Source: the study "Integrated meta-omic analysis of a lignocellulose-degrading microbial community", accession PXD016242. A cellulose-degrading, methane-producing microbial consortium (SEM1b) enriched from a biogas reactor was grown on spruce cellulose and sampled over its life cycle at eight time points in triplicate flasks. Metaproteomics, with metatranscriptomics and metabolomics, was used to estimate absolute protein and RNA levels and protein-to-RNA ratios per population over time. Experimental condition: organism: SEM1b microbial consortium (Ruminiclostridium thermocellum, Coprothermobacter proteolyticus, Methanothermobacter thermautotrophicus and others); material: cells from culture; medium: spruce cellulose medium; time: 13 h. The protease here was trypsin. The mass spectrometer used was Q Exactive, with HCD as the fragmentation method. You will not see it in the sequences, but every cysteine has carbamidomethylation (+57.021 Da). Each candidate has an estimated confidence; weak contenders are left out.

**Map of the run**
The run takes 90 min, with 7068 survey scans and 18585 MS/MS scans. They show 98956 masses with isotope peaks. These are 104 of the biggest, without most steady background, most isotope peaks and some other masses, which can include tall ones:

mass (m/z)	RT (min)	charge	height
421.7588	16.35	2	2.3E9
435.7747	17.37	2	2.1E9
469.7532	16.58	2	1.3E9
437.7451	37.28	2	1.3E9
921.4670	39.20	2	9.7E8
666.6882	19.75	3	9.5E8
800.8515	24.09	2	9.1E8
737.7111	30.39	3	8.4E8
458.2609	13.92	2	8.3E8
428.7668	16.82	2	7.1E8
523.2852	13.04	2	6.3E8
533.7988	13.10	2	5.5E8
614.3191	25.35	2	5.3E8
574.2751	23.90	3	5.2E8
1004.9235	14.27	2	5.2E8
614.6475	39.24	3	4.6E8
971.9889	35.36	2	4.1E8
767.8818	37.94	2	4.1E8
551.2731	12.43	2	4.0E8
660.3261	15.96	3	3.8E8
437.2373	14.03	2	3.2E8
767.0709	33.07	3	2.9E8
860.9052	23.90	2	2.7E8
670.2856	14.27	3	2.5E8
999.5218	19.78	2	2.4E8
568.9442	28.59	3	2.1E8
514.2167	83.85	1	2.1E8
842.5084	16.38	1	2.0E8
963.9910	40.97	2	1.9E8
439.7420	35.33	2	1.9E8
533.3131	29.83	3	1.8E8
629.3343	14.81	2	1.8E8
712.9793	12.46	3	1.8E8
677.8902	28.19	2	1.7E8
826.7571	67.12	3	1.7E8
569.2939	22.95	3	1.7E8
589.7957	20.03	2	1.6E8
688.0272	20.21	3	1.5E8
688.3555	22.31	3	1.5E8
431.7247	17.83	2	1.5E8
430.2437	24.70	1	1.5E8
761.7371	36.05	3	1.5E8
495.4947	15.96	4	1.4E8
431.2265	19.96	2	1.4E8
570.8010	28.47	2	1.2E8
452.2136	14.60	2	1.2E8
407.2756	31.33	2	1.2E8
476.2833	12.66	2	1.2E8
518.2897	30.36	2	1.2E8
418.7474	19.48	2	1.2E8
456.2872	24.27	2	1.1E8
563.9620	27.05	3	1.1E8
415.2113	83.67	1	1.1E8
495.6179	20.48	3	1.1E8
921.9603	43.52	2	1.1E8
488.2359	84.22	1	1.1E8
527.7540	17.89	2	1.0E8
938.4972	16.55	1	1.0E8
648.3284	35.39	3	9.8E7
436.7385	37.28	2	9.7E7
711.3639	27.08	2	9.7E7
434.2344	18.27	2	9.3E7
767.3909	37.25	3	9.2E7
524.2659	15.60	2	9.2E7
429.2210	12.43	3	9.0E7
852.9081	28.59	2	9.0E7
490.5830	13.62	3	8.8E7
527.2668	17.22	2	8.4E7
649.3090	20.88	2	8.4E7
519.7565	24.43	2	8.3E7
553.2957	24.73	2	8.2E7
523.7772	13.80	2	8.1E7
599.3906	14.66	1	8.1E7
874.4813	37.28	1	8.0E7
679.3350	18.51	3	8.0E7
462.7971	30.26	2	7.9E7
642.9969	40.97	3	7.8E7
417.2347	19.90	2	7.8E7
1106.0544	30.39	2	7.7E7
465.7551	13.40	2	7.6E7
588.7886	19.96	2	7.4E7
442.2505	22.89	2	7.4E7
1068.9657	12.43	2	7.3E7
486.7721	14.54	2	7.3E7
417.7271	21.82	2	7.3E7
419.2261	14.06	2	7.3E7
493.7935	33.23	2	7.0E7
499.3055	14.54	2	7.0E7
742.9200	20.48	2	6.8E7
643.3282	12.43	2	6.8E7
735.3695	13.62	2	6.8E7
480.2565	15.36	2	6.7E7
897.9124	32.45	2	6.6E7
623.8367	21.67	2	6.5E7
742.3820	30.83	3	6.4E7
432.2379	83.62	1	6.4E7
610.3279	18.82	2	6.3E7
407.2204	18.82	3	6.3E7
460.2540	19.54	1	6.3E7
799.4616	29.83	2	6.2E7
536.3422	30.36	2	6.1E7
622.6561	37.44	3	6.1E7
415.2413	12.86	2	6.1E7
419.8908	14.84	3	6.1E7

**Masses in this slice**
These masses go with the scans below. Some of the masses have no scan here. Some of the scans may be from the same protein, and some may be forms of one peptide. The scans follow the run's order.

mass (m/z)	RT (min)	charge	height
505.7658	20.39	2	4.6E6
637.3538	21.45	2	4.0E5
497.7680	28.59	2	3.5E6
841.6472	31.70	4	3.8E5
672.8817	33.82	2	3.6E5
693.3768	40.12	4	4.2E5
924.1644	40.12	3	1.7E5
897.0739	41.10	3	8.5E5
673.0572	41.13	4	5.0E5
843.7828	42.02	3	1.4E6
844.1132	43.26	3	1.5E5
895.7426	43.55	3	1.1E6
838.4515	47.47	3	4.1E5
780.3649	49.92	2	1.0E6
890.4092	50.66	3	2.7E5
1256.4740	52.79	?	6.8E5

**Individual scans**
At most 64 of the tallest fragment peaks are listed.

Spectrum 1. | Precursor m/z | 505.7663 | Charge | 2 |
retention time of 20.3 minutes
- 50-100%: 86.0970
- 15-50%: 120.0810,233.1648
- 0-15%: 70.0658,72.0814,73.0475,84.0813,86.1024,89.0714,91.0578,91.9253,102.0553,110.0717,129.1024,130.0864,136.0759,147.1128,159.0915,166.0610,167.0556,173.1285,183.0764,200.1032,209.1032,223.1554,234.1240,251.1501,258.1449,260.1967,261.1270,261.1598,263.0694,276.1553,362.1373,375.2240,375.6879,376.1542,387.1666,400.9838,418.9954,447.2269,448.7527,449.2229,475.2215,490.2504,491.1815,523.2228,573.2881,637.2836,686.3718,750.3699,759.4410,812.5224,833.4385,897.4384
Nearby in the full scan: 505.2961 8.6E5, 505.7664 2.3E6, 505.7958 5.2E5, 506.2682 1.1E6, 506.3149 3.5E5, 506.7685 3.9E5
Matched peaks: 86.0970 imm L/I, 233.1648 a2, 120.0810 imm F, 750.3699 y6, 261.1598 b2, 147.1128 y1, 686.3718 y6-CH4SO, 637.2836 y5, 897.4384 y7, 129.1024 y1-H2O, 833.4385 y7-CH4SO, 84.0813 imm K-NH3, 72.0814 imm V, 130.0864 y1-NH3, 573.2881 y5-CH4SO, 490.2504 y4, 376.1542 internal IM[Oxidation]D, 375.2240 y3, 258.1449 y2-H2O, 276.1553 y2, 362.1373 internal M[Oxidation]DV, 263.0694 internal M[Oxidation]D, 261.1270 internal IM[Oxidation], 475.2215 internal IM[Oxidation]DV, 375.6879 y6 2+, 523.2228 internal FIM[Oxidation]D, 102.0553 imm E, 449.2229 y7 2+, 491.1815 internal M[Oxidation]DVE
Best hit: IFIM[Oxidation]DVEK (99%)
From: DUF6985 domain-containing protein (Cthe_2046, A3DH24, Acetivibrio thermocellus)

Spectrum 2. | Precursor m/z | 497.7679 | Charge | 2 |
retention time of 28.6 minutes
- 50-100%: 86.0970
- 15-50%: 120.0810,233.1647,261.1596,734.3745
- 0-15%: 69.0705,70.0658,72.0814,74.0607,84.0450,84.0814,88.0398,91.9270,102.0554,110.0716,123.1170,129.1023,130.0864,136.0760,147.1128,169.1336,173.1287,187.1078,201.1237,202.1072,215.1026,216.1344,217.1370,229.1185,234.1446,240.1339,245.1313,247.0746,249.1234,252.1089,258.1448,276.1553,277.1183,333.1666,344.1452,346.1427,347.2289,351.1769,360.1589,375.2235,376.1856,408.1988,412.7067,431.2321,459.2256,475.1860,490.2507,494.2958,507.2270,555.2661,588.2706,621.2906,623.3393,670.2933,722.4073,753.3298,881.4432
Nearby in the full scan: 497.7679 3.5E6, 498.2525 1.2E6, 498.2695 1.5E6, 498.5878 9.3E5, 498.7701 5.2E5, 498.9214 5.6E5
Compared with scan 1, this peptide measures about 16.00 Da lighter. The peaks in common include scan 1's b2, y1, y2, y3 and y4. Shifted by that mass: scan 1's y5 to 621.2906, y6 to 734.3745, y7 to 881.4432.
Matched peaks: 86.0970 imm L/I, 120.0810 imm F, 233.1647 a2, 734.3745 y6, 261.1596 b2, 72.0814 imm V, 621.2906 y5, 881.4432 y7, 276.1553 y2, 147.1128 y1, 375.2235 y3, 360.1589 internal IMD, 129.1023 y1-H2O, 258.1448 y2-H2O, 490.2507 y4, 84.0814 imm K-NH3, 88.0398 imm D, 247.0746 internal MD, 346.1427 internal MDV, 130.0864 y1-NH3, 229.1185 internal VE, 217.1370 internal IM-CO, 102.0554 imm E, 245.1313 internal IM, 475.1860 internal MDVE, 507.2270 internal FIMD, 459.2256 internal IMDV, 201.1237 internal VE-CO, 215.1026 internal DV, 84.0450 imm E-H2O, 187.1078 internal DV-CO, 344.1452 internal DVE
Best hit: IFIMDVEK (99%)
From: DUF6985 domain-containing protein (Cthe_2046, A3DH24, Acetivibrio thermocellus)
Probable second peptide in the scan: HNVGFDTVEFLSK, 3+, precursor 498.25. Ions: 234.1446 y2, 252.1089 b2, 347.2289 y3, 351.1769 b3, 408.1988 b4, 494.2958 y4, 555.2661 b5, 623.3393 y5, 670.2933 b6, 722.4073 y6

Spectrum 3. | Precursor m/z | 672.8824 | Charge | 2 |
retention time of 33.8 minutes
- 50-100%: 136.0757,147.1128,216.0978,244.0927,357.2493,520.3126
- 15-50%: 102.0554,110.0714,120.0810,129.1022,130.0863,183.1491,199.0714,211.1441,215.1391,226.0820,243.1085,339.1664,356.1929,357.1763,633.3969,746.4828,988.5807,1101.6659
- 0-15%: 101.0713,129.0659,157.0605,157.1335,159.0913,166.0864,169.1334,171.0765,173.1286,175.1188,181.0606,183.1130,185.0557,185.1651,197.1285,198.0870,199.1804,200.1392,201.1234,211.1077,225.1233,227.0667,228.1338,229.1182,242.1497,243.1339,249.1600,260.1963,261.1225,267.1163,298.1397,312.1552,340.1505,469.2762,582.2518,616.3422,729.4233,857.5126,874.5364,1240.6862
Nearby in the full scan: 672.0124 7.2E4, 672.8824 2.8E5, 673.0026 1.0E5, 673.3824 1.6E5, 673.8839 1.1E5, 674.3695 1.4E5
Matched peaks: 357.2493 y3, 244.0927 b2, 216.0978 a2, 136.0757 imm Y, 520.3126 y4, 147.1128 y1, 129.1022 y1-H2O, 102.0554 imm E, 226.0820 b2-H2O, 357.1763 b3, 356.1929 internal LNQ, 130.0863 y1-NH3, 988.5807 y8, 183.1491 internal PI-CO, 243.1085 internal NQ, 746.4828 y6, 1101.6659 y9, 215.1391 internal EL-CO, 339.1664 b3-H2O, 211.1441 internal PI, 633.3969 y5, 469.2762 internal LNQL, 260.1963 y2, 228.1338 internal LN, 225.1233 internal EL-H2O, 242.1497 internal QL, 101.0713 imm Q, 200.1392 internal LN-CO, 874.5364 y7, 261.1225 internal YP, 340.1505 b3-NH3, 243.1339 internal EL, 582.2518 b5-NH3, 227.0667 b2-NH3, 857.5126 y7-NH3
Best hit: NELNQLIYPIK (99%)
From: DUF6985 domain-containing protein (Cthe_2046, A3DH24, Acetivibrio thermocellus)

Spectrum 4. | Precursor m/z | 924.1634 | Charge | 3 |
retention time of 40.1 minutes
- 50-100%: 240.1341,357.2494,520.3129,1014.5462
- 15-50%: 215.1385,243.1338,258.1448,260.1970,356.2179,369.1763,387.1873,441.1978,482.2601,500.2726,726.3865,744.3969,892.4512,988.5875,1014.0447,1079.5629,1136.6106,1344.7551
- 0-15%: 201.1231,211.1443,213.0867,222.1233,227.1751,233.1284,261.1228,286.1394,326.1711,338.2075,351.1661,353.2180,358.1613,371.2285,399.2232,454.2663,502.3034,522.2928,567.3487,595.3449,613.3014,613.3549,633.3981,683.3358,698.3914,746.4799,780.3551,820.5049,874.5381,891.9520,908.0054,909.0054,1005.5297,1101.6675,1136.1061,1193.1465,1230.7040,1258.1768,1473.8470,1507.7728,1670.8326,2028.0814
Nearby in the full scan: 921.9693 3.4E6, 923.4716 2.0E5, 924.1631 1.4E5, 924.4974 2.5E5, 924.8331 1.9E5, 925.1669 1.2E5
Relative to scan 3, this peptide measures about 1425.72 Da heavier. Shared peaks include that scan's y2, y3, y4, y5, y6, y7, y8 and y9.
Matched peaks: 357.2494 y3, 520.3129 y4, 1014.5462 y17 2+ isotope, 240.1341 b2-H2O, 387.1873 b3, 1014.0447 y17 2+, 369.1763 b3-H2O, 258.1448 b2, 243.1338 internal EI, 260.1970 y2, 744.3969 b6, 482.2601 b4-H2O, 1136.6106 y19 2+ isotope, 988.5875 y8, 441.1978 internal PDID, 500.2726 b4, 1344.7551 y11, 1079.5629 y18 2+, 726.3865 b6-H2O, 215.1385 internal EI-CO, 356.2179 internal EIL, 211.1443 internal PI, 1005.5297 y17-NH3 2+, 213.0867 internal PD, 595.3449 b5-H2O, 1136.1061 y19 2+, 746.4799 y6, 613.3549 b5, 683.3358 internal PDIDNK, 353.2180 internal KEI-H2O, 371.2285 internal KEI, 502.3034 y4-H2O, 227.1751 internal IL, 338.2075 internal EIL-H2O, 1101.6675 y9, 633.3981 y5, 908.0054 y15 2+, 1230.7040 y10, 326.1711 internal PDI, 261.1228 internal YP, 233.1284 internal YP-CO, 874.5381 y7, 891.9520 b15 2+
Best hit: EKEILMPDIDNKNELNQLIYPIK (99%)
From: DUF6985 domain-containing protein (Cthe_2046, A3DH24, Acetivibrio thermocellus)

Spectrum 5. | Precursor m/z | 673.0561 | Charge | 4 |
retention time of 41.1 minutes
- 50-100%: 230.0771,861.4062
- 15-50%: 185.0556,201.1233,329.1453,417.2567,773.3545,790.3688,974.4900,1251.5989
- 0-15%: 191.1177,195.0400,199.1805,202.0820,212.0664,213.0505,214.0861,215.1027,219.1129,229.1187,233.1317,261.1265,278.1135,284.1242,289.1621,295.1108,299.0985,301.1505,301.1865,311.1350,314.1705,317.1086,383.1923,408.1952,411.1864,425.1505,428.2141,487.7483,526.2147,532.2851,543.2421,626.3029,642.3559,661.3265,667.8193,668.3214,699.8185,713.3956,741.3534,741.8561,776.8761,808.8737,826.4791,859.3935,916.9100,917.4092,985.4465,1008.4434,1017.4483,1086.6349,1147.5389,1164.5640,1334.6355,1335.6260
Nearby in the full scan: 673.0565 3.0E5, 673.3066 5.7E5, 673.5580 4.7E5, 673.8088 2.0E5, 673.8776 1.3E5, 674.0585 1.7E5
Matched peaks: 230.0771 b2, 861.4062 y7, 329.1453 b3, 201.1233 internal DI-CO, 974.4900 y8, 773.3545 y12 2+, 1251.5989 y10, 790.3688 y6, 417.2567 y3, 661.3265 y5, 202.0820 a2, 213.0505 b2-NH3, 212.0664 b2-H2O, 699.8185 y11 2+, 626.3029 y10 2+, 741.8561 y12-CH4SO 2+ isotope, 1017.4483 y18 2+, 301.1505 a3, 295.1108 internal FM[Oxidation], 1164.5640 y9, 808.8737 y13 2+, 543.2421 b5, 741.3534 y12-CH4SO 2+, 428.2141 b4, 314.1705 internal VVD, 859.3935 y14 2+, 278.1135 internal SW[Trp->Kynurenin], 215.1027 internal VD, 532.2851 y4, 917.4092 y15 2+ isotope, 317.1086 internal GGSD, 229.1187 internal DI, 668.3214 y11-CH4SO 2+ isotope, 667.8193 y11-CH4SO 2+, 1008.4434 y18-H2O 2+, 191.1177 internal AF-CO, 487.7483 y8 2+, 985.4465 y18-CH4SO 2+, 411.1864 b4-NH3, 1334.6355 y11-CH4SO, 289.1621 y2, 425.1505 internal M[Oxidation]SW[Trp->Kynurenin], 311.1350 b3-H2O, 526.2147 b5-NH3, 776.8761 y13-CH4SO 2+, 219.1129 internal AF, 1147.5389 y9-NH3, 916.9100 y15 2+
Best hit: DNVVDIGGSDTAFM[Oxidation]SW[Trp->Kynurenin]IAEEDKNR (90%)
From: DUF6985 domain-containing protein (Cthe_2046, A3DH24, Acetivibrio thermocellus)

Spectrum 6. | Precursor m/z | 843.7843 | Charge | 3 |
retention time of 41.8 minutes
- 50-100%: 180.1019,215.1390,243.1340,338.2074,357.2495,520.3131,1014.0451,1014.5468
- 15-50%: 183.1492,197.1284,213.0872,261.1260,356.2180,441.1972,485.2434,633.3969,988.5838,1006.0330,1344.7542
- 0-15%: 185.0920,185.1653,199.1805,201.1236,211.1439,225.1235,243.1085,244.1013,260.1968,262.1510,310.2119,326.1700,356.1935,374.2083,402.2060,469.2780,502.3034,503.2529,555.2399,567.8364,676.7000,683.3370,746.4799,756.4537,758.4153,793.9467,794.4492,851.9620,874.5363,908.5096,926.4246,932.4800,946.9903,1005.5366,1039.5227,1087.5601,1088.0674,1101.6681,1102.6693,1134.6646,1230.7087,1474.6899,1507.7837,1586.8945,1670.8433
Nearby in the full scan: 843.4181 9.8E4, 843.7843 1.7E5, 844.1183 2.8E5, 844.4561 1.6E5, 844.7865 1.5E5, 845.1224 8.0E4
Relative to scan 4, this peptide measures about 241.14 Da lighter. Shared peaks include scan 4's y5, y6, y7, y8, y9, y10, y11 and y17 2+. Shifted by that mass: scan 4's b6 to 503.2529 (b4 here).
Matched peaks: 357.2495 y3, 1014.5468 y17 2+ isotope, 215.1390 a2, 338.2074 b3-H2O, 520.3131 y4, 243.1340 b2, 1014.0451 y17 2+, 356.2180 b3, 261.1260 internal LM[Oxidation], 1344.7542 y11, 1006.0330 y17-NH3 2+ isotope, 485.2434 b4-H2O, 441.1972 internal PDID, 988.5838 y8, 633.3969 y5, 213.0872 internal PD, 183.1492 internal PI-CO, 211.1439 internal PI, 1088.0674 y18 2+ isotope, 746.4799 y6, 503.2529 b4, 326.1700 internal PDI, 374.2083 internal ILM[Oxidation], 683.3370 internal PDIDNK, 1005.5366 y17-NH3 2+, 225.1235 b2-H2O, 260.1968 y2, 1102.6693 y9 isotope, 794.4492 y13 2+ isotope, 1230.7087 y10, 874.5363 y7, 1101.6681 y9, 243.1085 internal NQ, 555.2399 internal PDIDN, 469.2780 internal LNQL, 1087.5601 y18 2+, 356.1935 internal LNQ, 185.0920 internal PD-CO, 793.9467 y13 2+, 1586.8945 y13, 502.3034 y4-H2O
Best hit: EILM[Oxidation]PDIDNKNELNQLIYPIK (99%)
From: DUF6985 domain-containing protein (Cthe_2046, A3DH24, Acetivibrio thermocellus)

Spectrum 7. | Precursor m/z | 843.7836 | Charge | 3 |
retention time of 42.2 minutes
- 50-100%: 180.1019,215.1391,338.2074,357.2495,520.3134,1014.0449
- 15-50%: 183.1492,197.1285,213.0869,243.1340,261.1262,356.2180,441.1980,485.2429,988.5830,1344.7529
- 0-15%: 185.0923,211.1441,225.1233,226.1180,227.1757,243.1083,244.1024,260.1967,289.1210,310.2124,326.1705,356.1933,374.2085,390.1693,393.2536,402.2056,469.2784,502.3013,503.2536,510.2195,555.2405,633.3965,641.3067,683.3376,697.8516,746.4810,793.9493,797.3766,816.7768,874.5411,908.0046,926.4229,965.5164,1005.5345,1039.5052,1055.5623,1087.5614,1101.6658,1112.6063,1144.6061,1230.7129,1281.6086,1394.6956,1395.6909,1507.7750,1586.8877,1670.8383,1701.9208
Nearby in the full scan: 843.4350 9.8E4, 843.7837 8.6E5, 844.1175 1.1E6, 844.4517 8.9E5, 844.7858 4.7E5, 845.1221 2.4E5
Same precursor as scan 6 and at about the same time. Shared peaks include that scan's y8, y9, y10, y11, y13, y13 2+, y17 2+ and y18 2+.
Matched peaks: 357.2495 y3, 338.2074 b3-H2O, 215.1391 a2, 520.3134 y4, 1014.0449 y17 2+, 243.1340 b2, 356.2180 b3, 261.1262 internal LM[Oxidation], 441.1980 internal PDID, 1344.7529 y11, 213.0869 internal PD, 183.1492 internal PI-CO, 988.5830 y8, 485.2429 b4-H2O, 1005.5345 y17-NH3 2+, 1101.6658 y9, 211.1441 internal PI, 633.3965 y5, 683.3376 internal PDIDNK, 356.1933 internal LNQ, 746.4810 y6, 260.1967 y2, 503.2536 b4, 1230.7129 y10, 908.0046 y15 2+, 225.1233 b2-H2O, 374.2085 internal ILM[Oxidation], 326.1705 internal PDI, 793.9493 y13 2+, 874.5411 y7, 641.3067 b11-H2O 2+, 1087.5614 y18 2+, 1586.8877 y13, 555.2405 internal PDIDN, 1281.6086 b11-H2O, 1055.5623 y18-CH4SO 2+, 243.1083 internal NQ, 965.5164 y16 2+, 469.2784 internal LNQL, 502.3013 y4-H2O, 227.1757 internal IL, 185.0923 internal PD-CO, 1701.9208 y14
Best hit: EILM[Oxidation]PDIDNKNELNQLIYPIK (99%)
From: DUF6985 domain-containing protein (Cthe_2046, A3DH24, Acetivibrio thermocellus)

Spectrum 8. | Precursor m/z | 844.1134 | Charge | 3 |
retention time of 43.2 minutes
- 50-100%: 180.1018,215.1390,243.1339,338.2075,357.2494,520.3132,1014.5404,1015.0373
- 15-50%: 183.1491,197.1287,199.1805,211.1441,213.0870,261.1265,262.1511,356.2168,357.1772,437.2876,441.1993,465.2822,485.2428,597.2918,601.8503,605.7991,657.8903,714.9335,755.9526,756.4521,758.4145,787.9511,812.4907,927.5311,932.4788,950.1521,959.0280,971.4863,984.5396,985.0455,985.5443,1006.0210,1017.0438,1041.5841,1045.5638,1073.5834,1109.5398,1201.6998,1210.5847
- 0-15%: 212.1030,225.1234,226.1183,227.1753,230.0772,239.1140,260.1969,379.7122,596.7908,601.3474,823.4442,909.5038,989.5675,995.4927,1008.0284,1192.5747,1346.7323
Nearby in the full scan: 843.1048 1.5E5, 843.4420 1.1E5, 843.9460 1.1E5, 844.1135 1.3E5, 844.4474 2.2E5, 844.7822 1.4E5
Relative to scan 6, this peptide measures about 0.99 Da heavier. Recurring here: scan 6's b2, b3, y2, y3 and y4. Moved by the same mass, divided by the ion's charge: scan 6's y8 to 989.5675, y17 2+ to 1014.5404.
Matched peaks: 357.2494 y3, 215.1390 a2, 1015.0373 y17 2+ isotope, 338.2075 b3-H2O, 243.1339 b2, 1014.5404 y17 2+, 520.3132 y4, 356.2168 b3, 485.2428 b4-H2O, 441.1993 internal PDID, 357.1772 internal NEL, 989.5675 y8, 260.1969 y2, 225.1234 b2-H2O
Best hit: EILM[Oxidation]PDIDNKNELNQ[Deamidated]LIYPIK (50%) or EILM[Oxidation]PDIDNKNELN[Deamidated]QLIYPIK (35%) or none of these (15%)
From: DUF6985 domain-containing protein (Cthe_2046, A3DH24, Acetivibrio thermocellus)

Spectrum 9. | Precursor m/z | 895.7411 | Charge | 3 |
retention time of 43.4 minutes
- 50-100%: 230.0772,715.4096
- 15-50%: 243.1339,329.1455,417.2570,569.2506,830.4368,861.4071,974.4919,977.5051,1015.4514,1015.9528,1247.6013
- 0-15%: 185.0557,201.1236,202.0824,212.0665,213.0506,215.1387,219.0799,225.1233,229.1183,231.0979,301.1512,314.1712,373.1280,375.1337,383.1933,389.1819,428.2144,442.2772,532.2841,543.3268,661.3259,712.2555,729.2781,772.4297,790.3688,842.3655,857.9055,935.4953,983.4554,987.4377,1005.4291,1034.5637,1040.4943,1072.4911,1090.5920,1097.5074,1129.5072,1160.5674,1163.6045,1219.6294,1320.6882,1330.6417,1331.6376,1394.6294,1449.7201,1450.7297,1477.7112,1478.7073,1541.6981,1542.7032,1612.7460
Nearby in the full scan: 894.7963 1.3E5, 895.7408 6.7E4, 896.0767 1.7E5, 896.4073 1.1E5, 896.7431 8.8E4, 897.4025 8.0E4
Compared with scan 5, the neutral mass is about 3.99 Da lighter. The peaks in common include scan 5's b3, b4, y3, y4, y5, y6, y7 and y8. Moved by the same mass, divided by the ion's charge: scan 5's y9 to 1160.5674, y10 to 1247.6013, y18 2+ to 1015.4514.
Matched peaks: 230.0772 b2, 329.1455 b3, 861.4071 y7, 1015.9528 y18 2+ isotope, 1247.6013 y10, 1015.4514 y18 2+, 974.4919 y8, 417.2570 y3, 202.0824 a2, 301.1512 a3, 1542.7032 y12 isotope, 229.1183 internal DI, 1129.5072 y20 2+, 983.4554 y18-CH4SO 2+, 213.0506 b2-NH3, 790.3688 y6, 661.3259 y5, 532.2841 y4, 1478.7073 y12-CH4SO isotope, 428.2144 b4, 1160.5674 y9, 314.1712 internal VVD, 1541.6981 y12, 1331.6376 y11-CH4SO isotope, 201.1236 internal DI-CO, 212.0665 b2-H2O, 1477.7112 y12-CH4SO, 1330.6417 y11-CH4SO, 1394.6294 y11, 1097.5074 y20-CH4SO 2+, 1612.7460 y13
Best hit: DNVVDIGGSDTAFM[Oxidation]SWIAEEDKNR (99%)
From: DUF6985 domain-containing protein (Cthe_2046, A3DH24, Acetivibrio thermocellus)

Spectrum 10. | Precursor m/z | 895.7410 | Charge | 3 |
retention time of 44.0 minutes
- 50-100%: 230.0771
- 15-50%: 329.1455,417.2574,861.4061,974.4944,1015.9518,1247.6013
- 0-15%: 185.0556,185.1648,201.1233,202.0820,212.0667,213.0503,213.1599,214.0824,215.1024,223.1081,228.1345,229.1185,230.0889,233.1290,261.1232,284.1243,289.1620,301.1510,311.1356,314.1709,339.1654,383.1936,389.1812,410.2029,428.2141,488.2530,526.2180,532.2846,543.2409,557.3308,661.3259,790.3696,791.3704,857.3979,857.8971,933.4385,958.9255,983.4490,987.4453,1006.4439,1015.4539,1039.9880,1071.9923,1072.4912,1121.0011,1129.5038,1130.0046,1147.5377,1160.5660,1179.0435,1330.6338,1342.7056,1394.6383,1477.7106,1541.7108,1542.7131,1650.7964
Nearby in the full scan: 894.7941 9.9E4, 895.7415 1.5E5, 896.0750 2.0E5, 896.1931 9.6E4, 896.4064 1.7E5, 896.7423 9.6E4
Same precursor as scan 9. The peaks in common include that scan's y7, y8, y9, y10, y11, y12, y18 2+ and y20 2+.
Matched peaks: 230.0771 b2, 329.1455 b3, 861.4061 y7, 1015.9518 y18 2+ isotope, 974.4944 y8, 417.2574 y3, 1247.6013 y10, 1130.0046 y20 2+ isotope, 1015.4539 y18 2+, 202.0820 a2, 301.1510 a3, 213.0503 b2-NH3, 1477.7106 y12-CH4SO, 201.1233 internal DI-CO, 1542.7131 y12 isotope, 1330.6338 y11-CH4SO, 1160.5660 y9, 983.4490 y18-CH4SO 2+, 1129.5038 y20 2+, 532.2846 y4, 314.1709 internal VVD, 1394.6383 y11, 212.0667 b2-H2O, 289.1620 y2, 661.3259 y5, 428.2141 b4, 543.2409 b5, 1541.7108 y12, 1121.0011 y20-NH3 2+, 1179.0435 y21 2+, 1006.4439 y18-H2O 2+, 857.3979 b9, 1039.9880 y19-CH4SO 2+, 1071.9923 y19 2+, 311.1356 b3-H2O, 228.1345 internal IGG, 229.1185 internal DI, 791.3704 y6 isotope, 790.3696 y6, 526.2180 b5-NH3, 410.2029 b4-H2O, 215.1024 internal VD
Best hit: DNVVDIGGSDTAFM[Oxidation]SWIAEEDKNR (99%)
From: DUF6985 domain-containing protein (Cthe_2046, A3DH24, Acetivibrio thermocellus)

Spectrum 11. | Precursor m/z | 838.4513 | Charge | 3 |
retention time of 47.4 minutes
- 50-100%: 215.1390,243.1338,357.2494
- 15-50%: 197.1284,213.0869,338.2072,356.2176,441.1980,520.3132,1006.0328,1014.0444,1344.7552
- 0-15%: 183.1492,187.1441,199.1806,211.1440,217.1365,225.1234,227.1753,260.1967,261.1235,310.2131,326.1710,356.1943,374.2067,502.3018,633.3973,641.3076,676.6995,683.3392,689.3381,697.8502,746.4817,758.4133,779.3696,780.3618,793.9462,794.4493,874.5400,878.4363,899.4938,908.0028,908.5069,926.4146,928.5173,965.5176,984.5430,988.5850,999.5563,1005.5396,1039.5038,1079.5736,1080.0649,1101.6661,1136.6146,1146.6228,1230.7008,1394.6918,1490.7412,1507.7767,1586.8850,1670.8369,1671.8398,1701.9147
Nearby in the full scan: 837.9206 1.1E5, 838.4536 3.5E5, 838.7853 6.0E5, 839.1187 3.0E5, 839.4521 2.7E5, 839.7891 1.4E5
Relative to scan 7, the neutral mass is about 16.00 Da lighter. The peaks in common include scan 7's y10, y11, y13, y13 2+, y14, y15 2+, y16 2+ and y17 2+. Moved by the same mass, divided by the ion's charge: that scan's y18 2+ to 1079.5736.
Matched peaks: 215.1390 a2, 243.1338 b2, 357.2494 y3, 356.2176 b3, 520.3132 y4, 1014.0444 y17 2+, 338.2072 b3-H2O, 213.0869 internal PD, 441.1980 internal PDID, 1344.7552 y11, 1006.0328 y17-NH3 2+ isotope, 183.1492 internal PI-CO, 988.5850 y8, 1005.5396 y17-NH3 2+, 633.3973 y5, 225.1234 b2-H2O, 908.5069 y15 2+ isotope, 746.4817 y6, 260.1967 y2, 683.3392 internal PDIDNK, 211.1440 internal PI, 326.1710 internal PDI, 261.1235 internal YP, 1079.5736 y18 2+, 794.4493 y13 2+ isotope, 908.0028 y15 2+, 1101.6661 y9, 1230.7008 y10, 965.5176 y16 2+, 874.5400 y7, 502.3018 y4-H2O, 1701.9147 y14, 356.1943 internal LNQ, 227.1753 internal IL, 199.1806 internal IL-CO, 899.4938 y15-NH3 2+, 793.9462 y13 2+, 1586.8850 y13, 374.2067 internal IYP
Best hit: EILMPDIDNKNELNQLIYPIK (99%)
From: DUF6985 domain-containing protein (Cthe_2046, A3DH24, Acetivibrio thermocellus)

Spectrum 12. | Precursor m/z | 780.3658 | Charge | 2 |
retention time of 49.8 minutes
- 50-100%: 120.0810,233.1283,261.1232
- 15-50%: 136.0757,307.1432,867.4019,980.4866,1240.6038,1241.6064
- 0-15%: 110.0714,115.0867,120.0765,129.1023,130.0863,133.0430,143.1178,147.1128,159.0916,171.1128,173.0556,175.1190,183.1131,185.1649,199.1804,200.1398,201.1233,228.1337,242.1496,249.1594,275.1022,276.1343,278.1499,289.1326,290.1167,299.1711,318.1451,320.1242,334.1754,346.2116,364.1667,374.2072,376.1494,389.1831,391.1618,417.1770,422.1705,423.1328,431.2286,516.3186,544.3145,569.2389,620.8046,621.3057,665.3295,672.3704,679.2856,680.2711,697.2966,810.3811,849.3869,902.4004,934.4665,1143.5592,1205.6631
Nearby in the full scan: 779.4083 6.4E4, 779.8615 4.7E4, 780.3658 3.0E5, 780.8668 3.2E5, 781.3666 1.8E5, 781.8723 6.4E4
Matched peaks: 120.0810 imm F, 233.1283 internal PY-CO, 261.1232 internal PY, 867.4019 y7, 307.1432 y2, 980.4866 y8, 1241.6064 y10 isotope, 136.0757 imm Y, 1240.6038 y10, 569.2389 y4, 697.2966 y5, 422.1705 y3, 1143.5592 y9, 431.2286 internal PYIG, 621.3057 y10 2+ isotope, 129.1023 y1-H2O, 374.2072 internal PYI, 299.1711 internal GIQ, 147.1128 y1, 620.8046 y10 2+, 320.1242 b3, 680.2711 y5-NH3, 130.0863 y1-NH3, 679.2856 y5-H2O, 810.3811 y6, 417.1770 b4, 173.0556 b2, 289.1326 y2-H2O, 391.1618 internal QFD, 171.1128 internal IG, 334.1754 internal YIG, 143.1178 internal IG-CO, 290.1167 y2-NH3, 544.3145 internal PYIGI, 423.1328 internal FDC, 242.1496 internal IQ, 672.3704 internal PYIGIQ, 389.1831 a4, 276.1343 internal QF, 849.3869 y7-H2O, 133.0430 imm C(cam)
Best hit: DGFPYIGIQFDCK (99%)
From: DUF6985 domain-containing protein (Cthe_2046, A3DH24, Acetivibrio thermocellus)

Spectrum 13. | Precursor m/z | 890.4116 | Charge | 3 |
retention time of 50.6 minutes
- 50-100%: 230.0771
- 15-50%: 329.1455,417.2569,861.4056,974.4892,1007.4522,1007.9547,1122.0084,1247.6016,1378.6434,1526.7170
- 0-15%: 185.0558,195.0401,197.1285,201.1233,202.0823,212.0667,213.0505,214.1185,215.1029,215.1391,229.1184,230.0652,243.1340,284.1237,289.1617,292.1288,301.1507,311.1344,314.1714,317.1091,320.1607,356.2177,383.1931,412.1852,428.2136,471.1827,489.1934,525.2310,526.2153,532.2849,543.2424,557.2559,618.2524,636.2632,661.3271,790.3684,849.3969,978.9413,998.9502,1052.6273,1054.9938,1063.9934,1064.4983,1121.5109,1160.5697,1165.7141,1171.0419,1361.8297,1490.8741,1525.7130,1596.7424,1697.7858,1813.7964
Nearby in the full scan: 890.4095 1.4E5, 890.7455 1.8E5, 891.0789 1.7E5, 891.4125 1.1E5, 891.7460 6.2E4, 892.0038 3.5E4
Against scan 10, this peptide measures about 15.99 Da lighter. Shared peaks include scan 10's y3, y4, y5, y6, y7, y8, y9 and y10. Moved by the same mass, divided by the ion's charge: that scan's y11 to 1378.6434, y12 to 1525.7130, y18 2+ to 1007.4522, y19 2+ to 1063.9934, y20 2+ to 1121.5109.
Matched peaks: 230.0771 b2, 329.1455 b3, 861.4056 y7, 1007.9547 y18 2+ isotope, 1247.6016 y10, 1378.6434 y11, 1007.4522 y18 2+, 974.4892 y8, 1526.7170 y12 isotope, 417.2569 y3, 1525.7130 y12, 1160.5697 y9, 301.1507 a3, 1064.4983 y19 2+ isotope, 790.3684 y6, 213.0505 b2-NH3, 202.0823 a2, 212.0667 b2-H2O, 532.2849 y4, 1596.7424 y13, 661.3271 y5, 543.2424 b5, 201.1233 internal DI-CO, 314.1714 internal VVD, 1171.0419 y21 2+, 1063.9934 y19 2+, 1121.5109 y20 2+, 428.2136 b4, 849.3969 y14 2+, 978.9413 y17 2+, 289.1617 y2, 229.1184 internal DI, 317.1091 internal GGSD, 320.1607 internal TAF, 215.1029 internal VD, 1697.7858 y14, 525.2310 b5-H2O, 311.1344 b3-H2O, 214.1185 internal NV, 1054.9938 y19-H2O 2+, 526.2153 b5-NH3
Best hit: DNVVDIGGSDTAFMSWIAEEDKNR (99%)
From: DUF6985 domain-containing protein (Cthe_2046, A3DH24, Acetivibrio thermocellus)

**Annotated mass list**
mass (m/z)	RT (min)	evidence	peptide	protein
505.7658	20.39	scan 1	IFIM[Oxidation]DVEK	DUF6985 domain-containing protein (A3DH24)
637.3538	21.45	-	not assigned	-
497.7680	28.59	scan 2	IFIMDVEK	DUF6985 domain-containing protein (A3DH24)
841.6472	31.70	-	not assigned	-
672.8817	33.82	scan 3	NELNQLIYPIK	DUF6985 domain-containing protein (A3DH24)
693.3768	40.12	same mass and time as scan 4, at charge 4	EKEILMPDIDNKNELNQLIYPIK	DUF6985 domain-containing protein (A3DH24)
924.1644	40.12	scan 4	EKEILMPDIDNKNELNQLIYPIK	DUF6985 domain-containing protein (A3DH24)
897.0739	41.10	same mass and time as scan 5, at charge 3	DNVVDIGGSDTAFM[Oxidation]SW[Trp->Kynurenin]IAEEDKNR	DUF6985 domain-containing protein (A3DH24)
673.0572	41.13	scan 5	DNVVDIGGSDTAFM[Oxidation]SW[Trp->Kynurenin]IAEEDKNR	DUF6985 domain-containing protein (A3DH24)
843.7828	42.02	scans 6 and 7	EILM[Oxidation]PDIDNKNELNQLIYPIK	DUF6985 domain-containing protein (A3DH24)
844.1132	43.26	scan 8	EILM[Oxidation]PDIDNKNELNQ[Deamidated]LIYPIK (site uncertain)	DUF6985 domain-containing protein (A3DH24)
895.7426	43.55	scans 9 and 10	DNVVDIGGSDTAFM[Oxidation]SWIAEEDKNR	DUF6985 domain-containing protein (A3DH24)
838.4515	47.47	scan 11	EILMPDIDNKNELNQLIYPIK	DUF6985 domain-containing protein (A3DH24)
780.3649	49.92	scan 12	DGFPYIGIQFDCK	DUF6985 domain-containing protein (A3DH24)
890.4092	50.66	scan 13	DNVVDIGGSDTAFMSWIAEEDKNR	DUF6985 domain-containing protein (A3DH24)
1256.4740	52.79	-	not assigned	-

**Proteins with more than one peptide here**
- Scans 1, 2, 3, 4, 5, 6, 7, 8, 9, 10, 11, 12 and 13: 6 peptides of DUF6985 domain-containing protein (Cthe_2046, A3DH24, Acetivibrio thermocellus). These scans cover residues 87-130 and 144-167 of its 170 residues.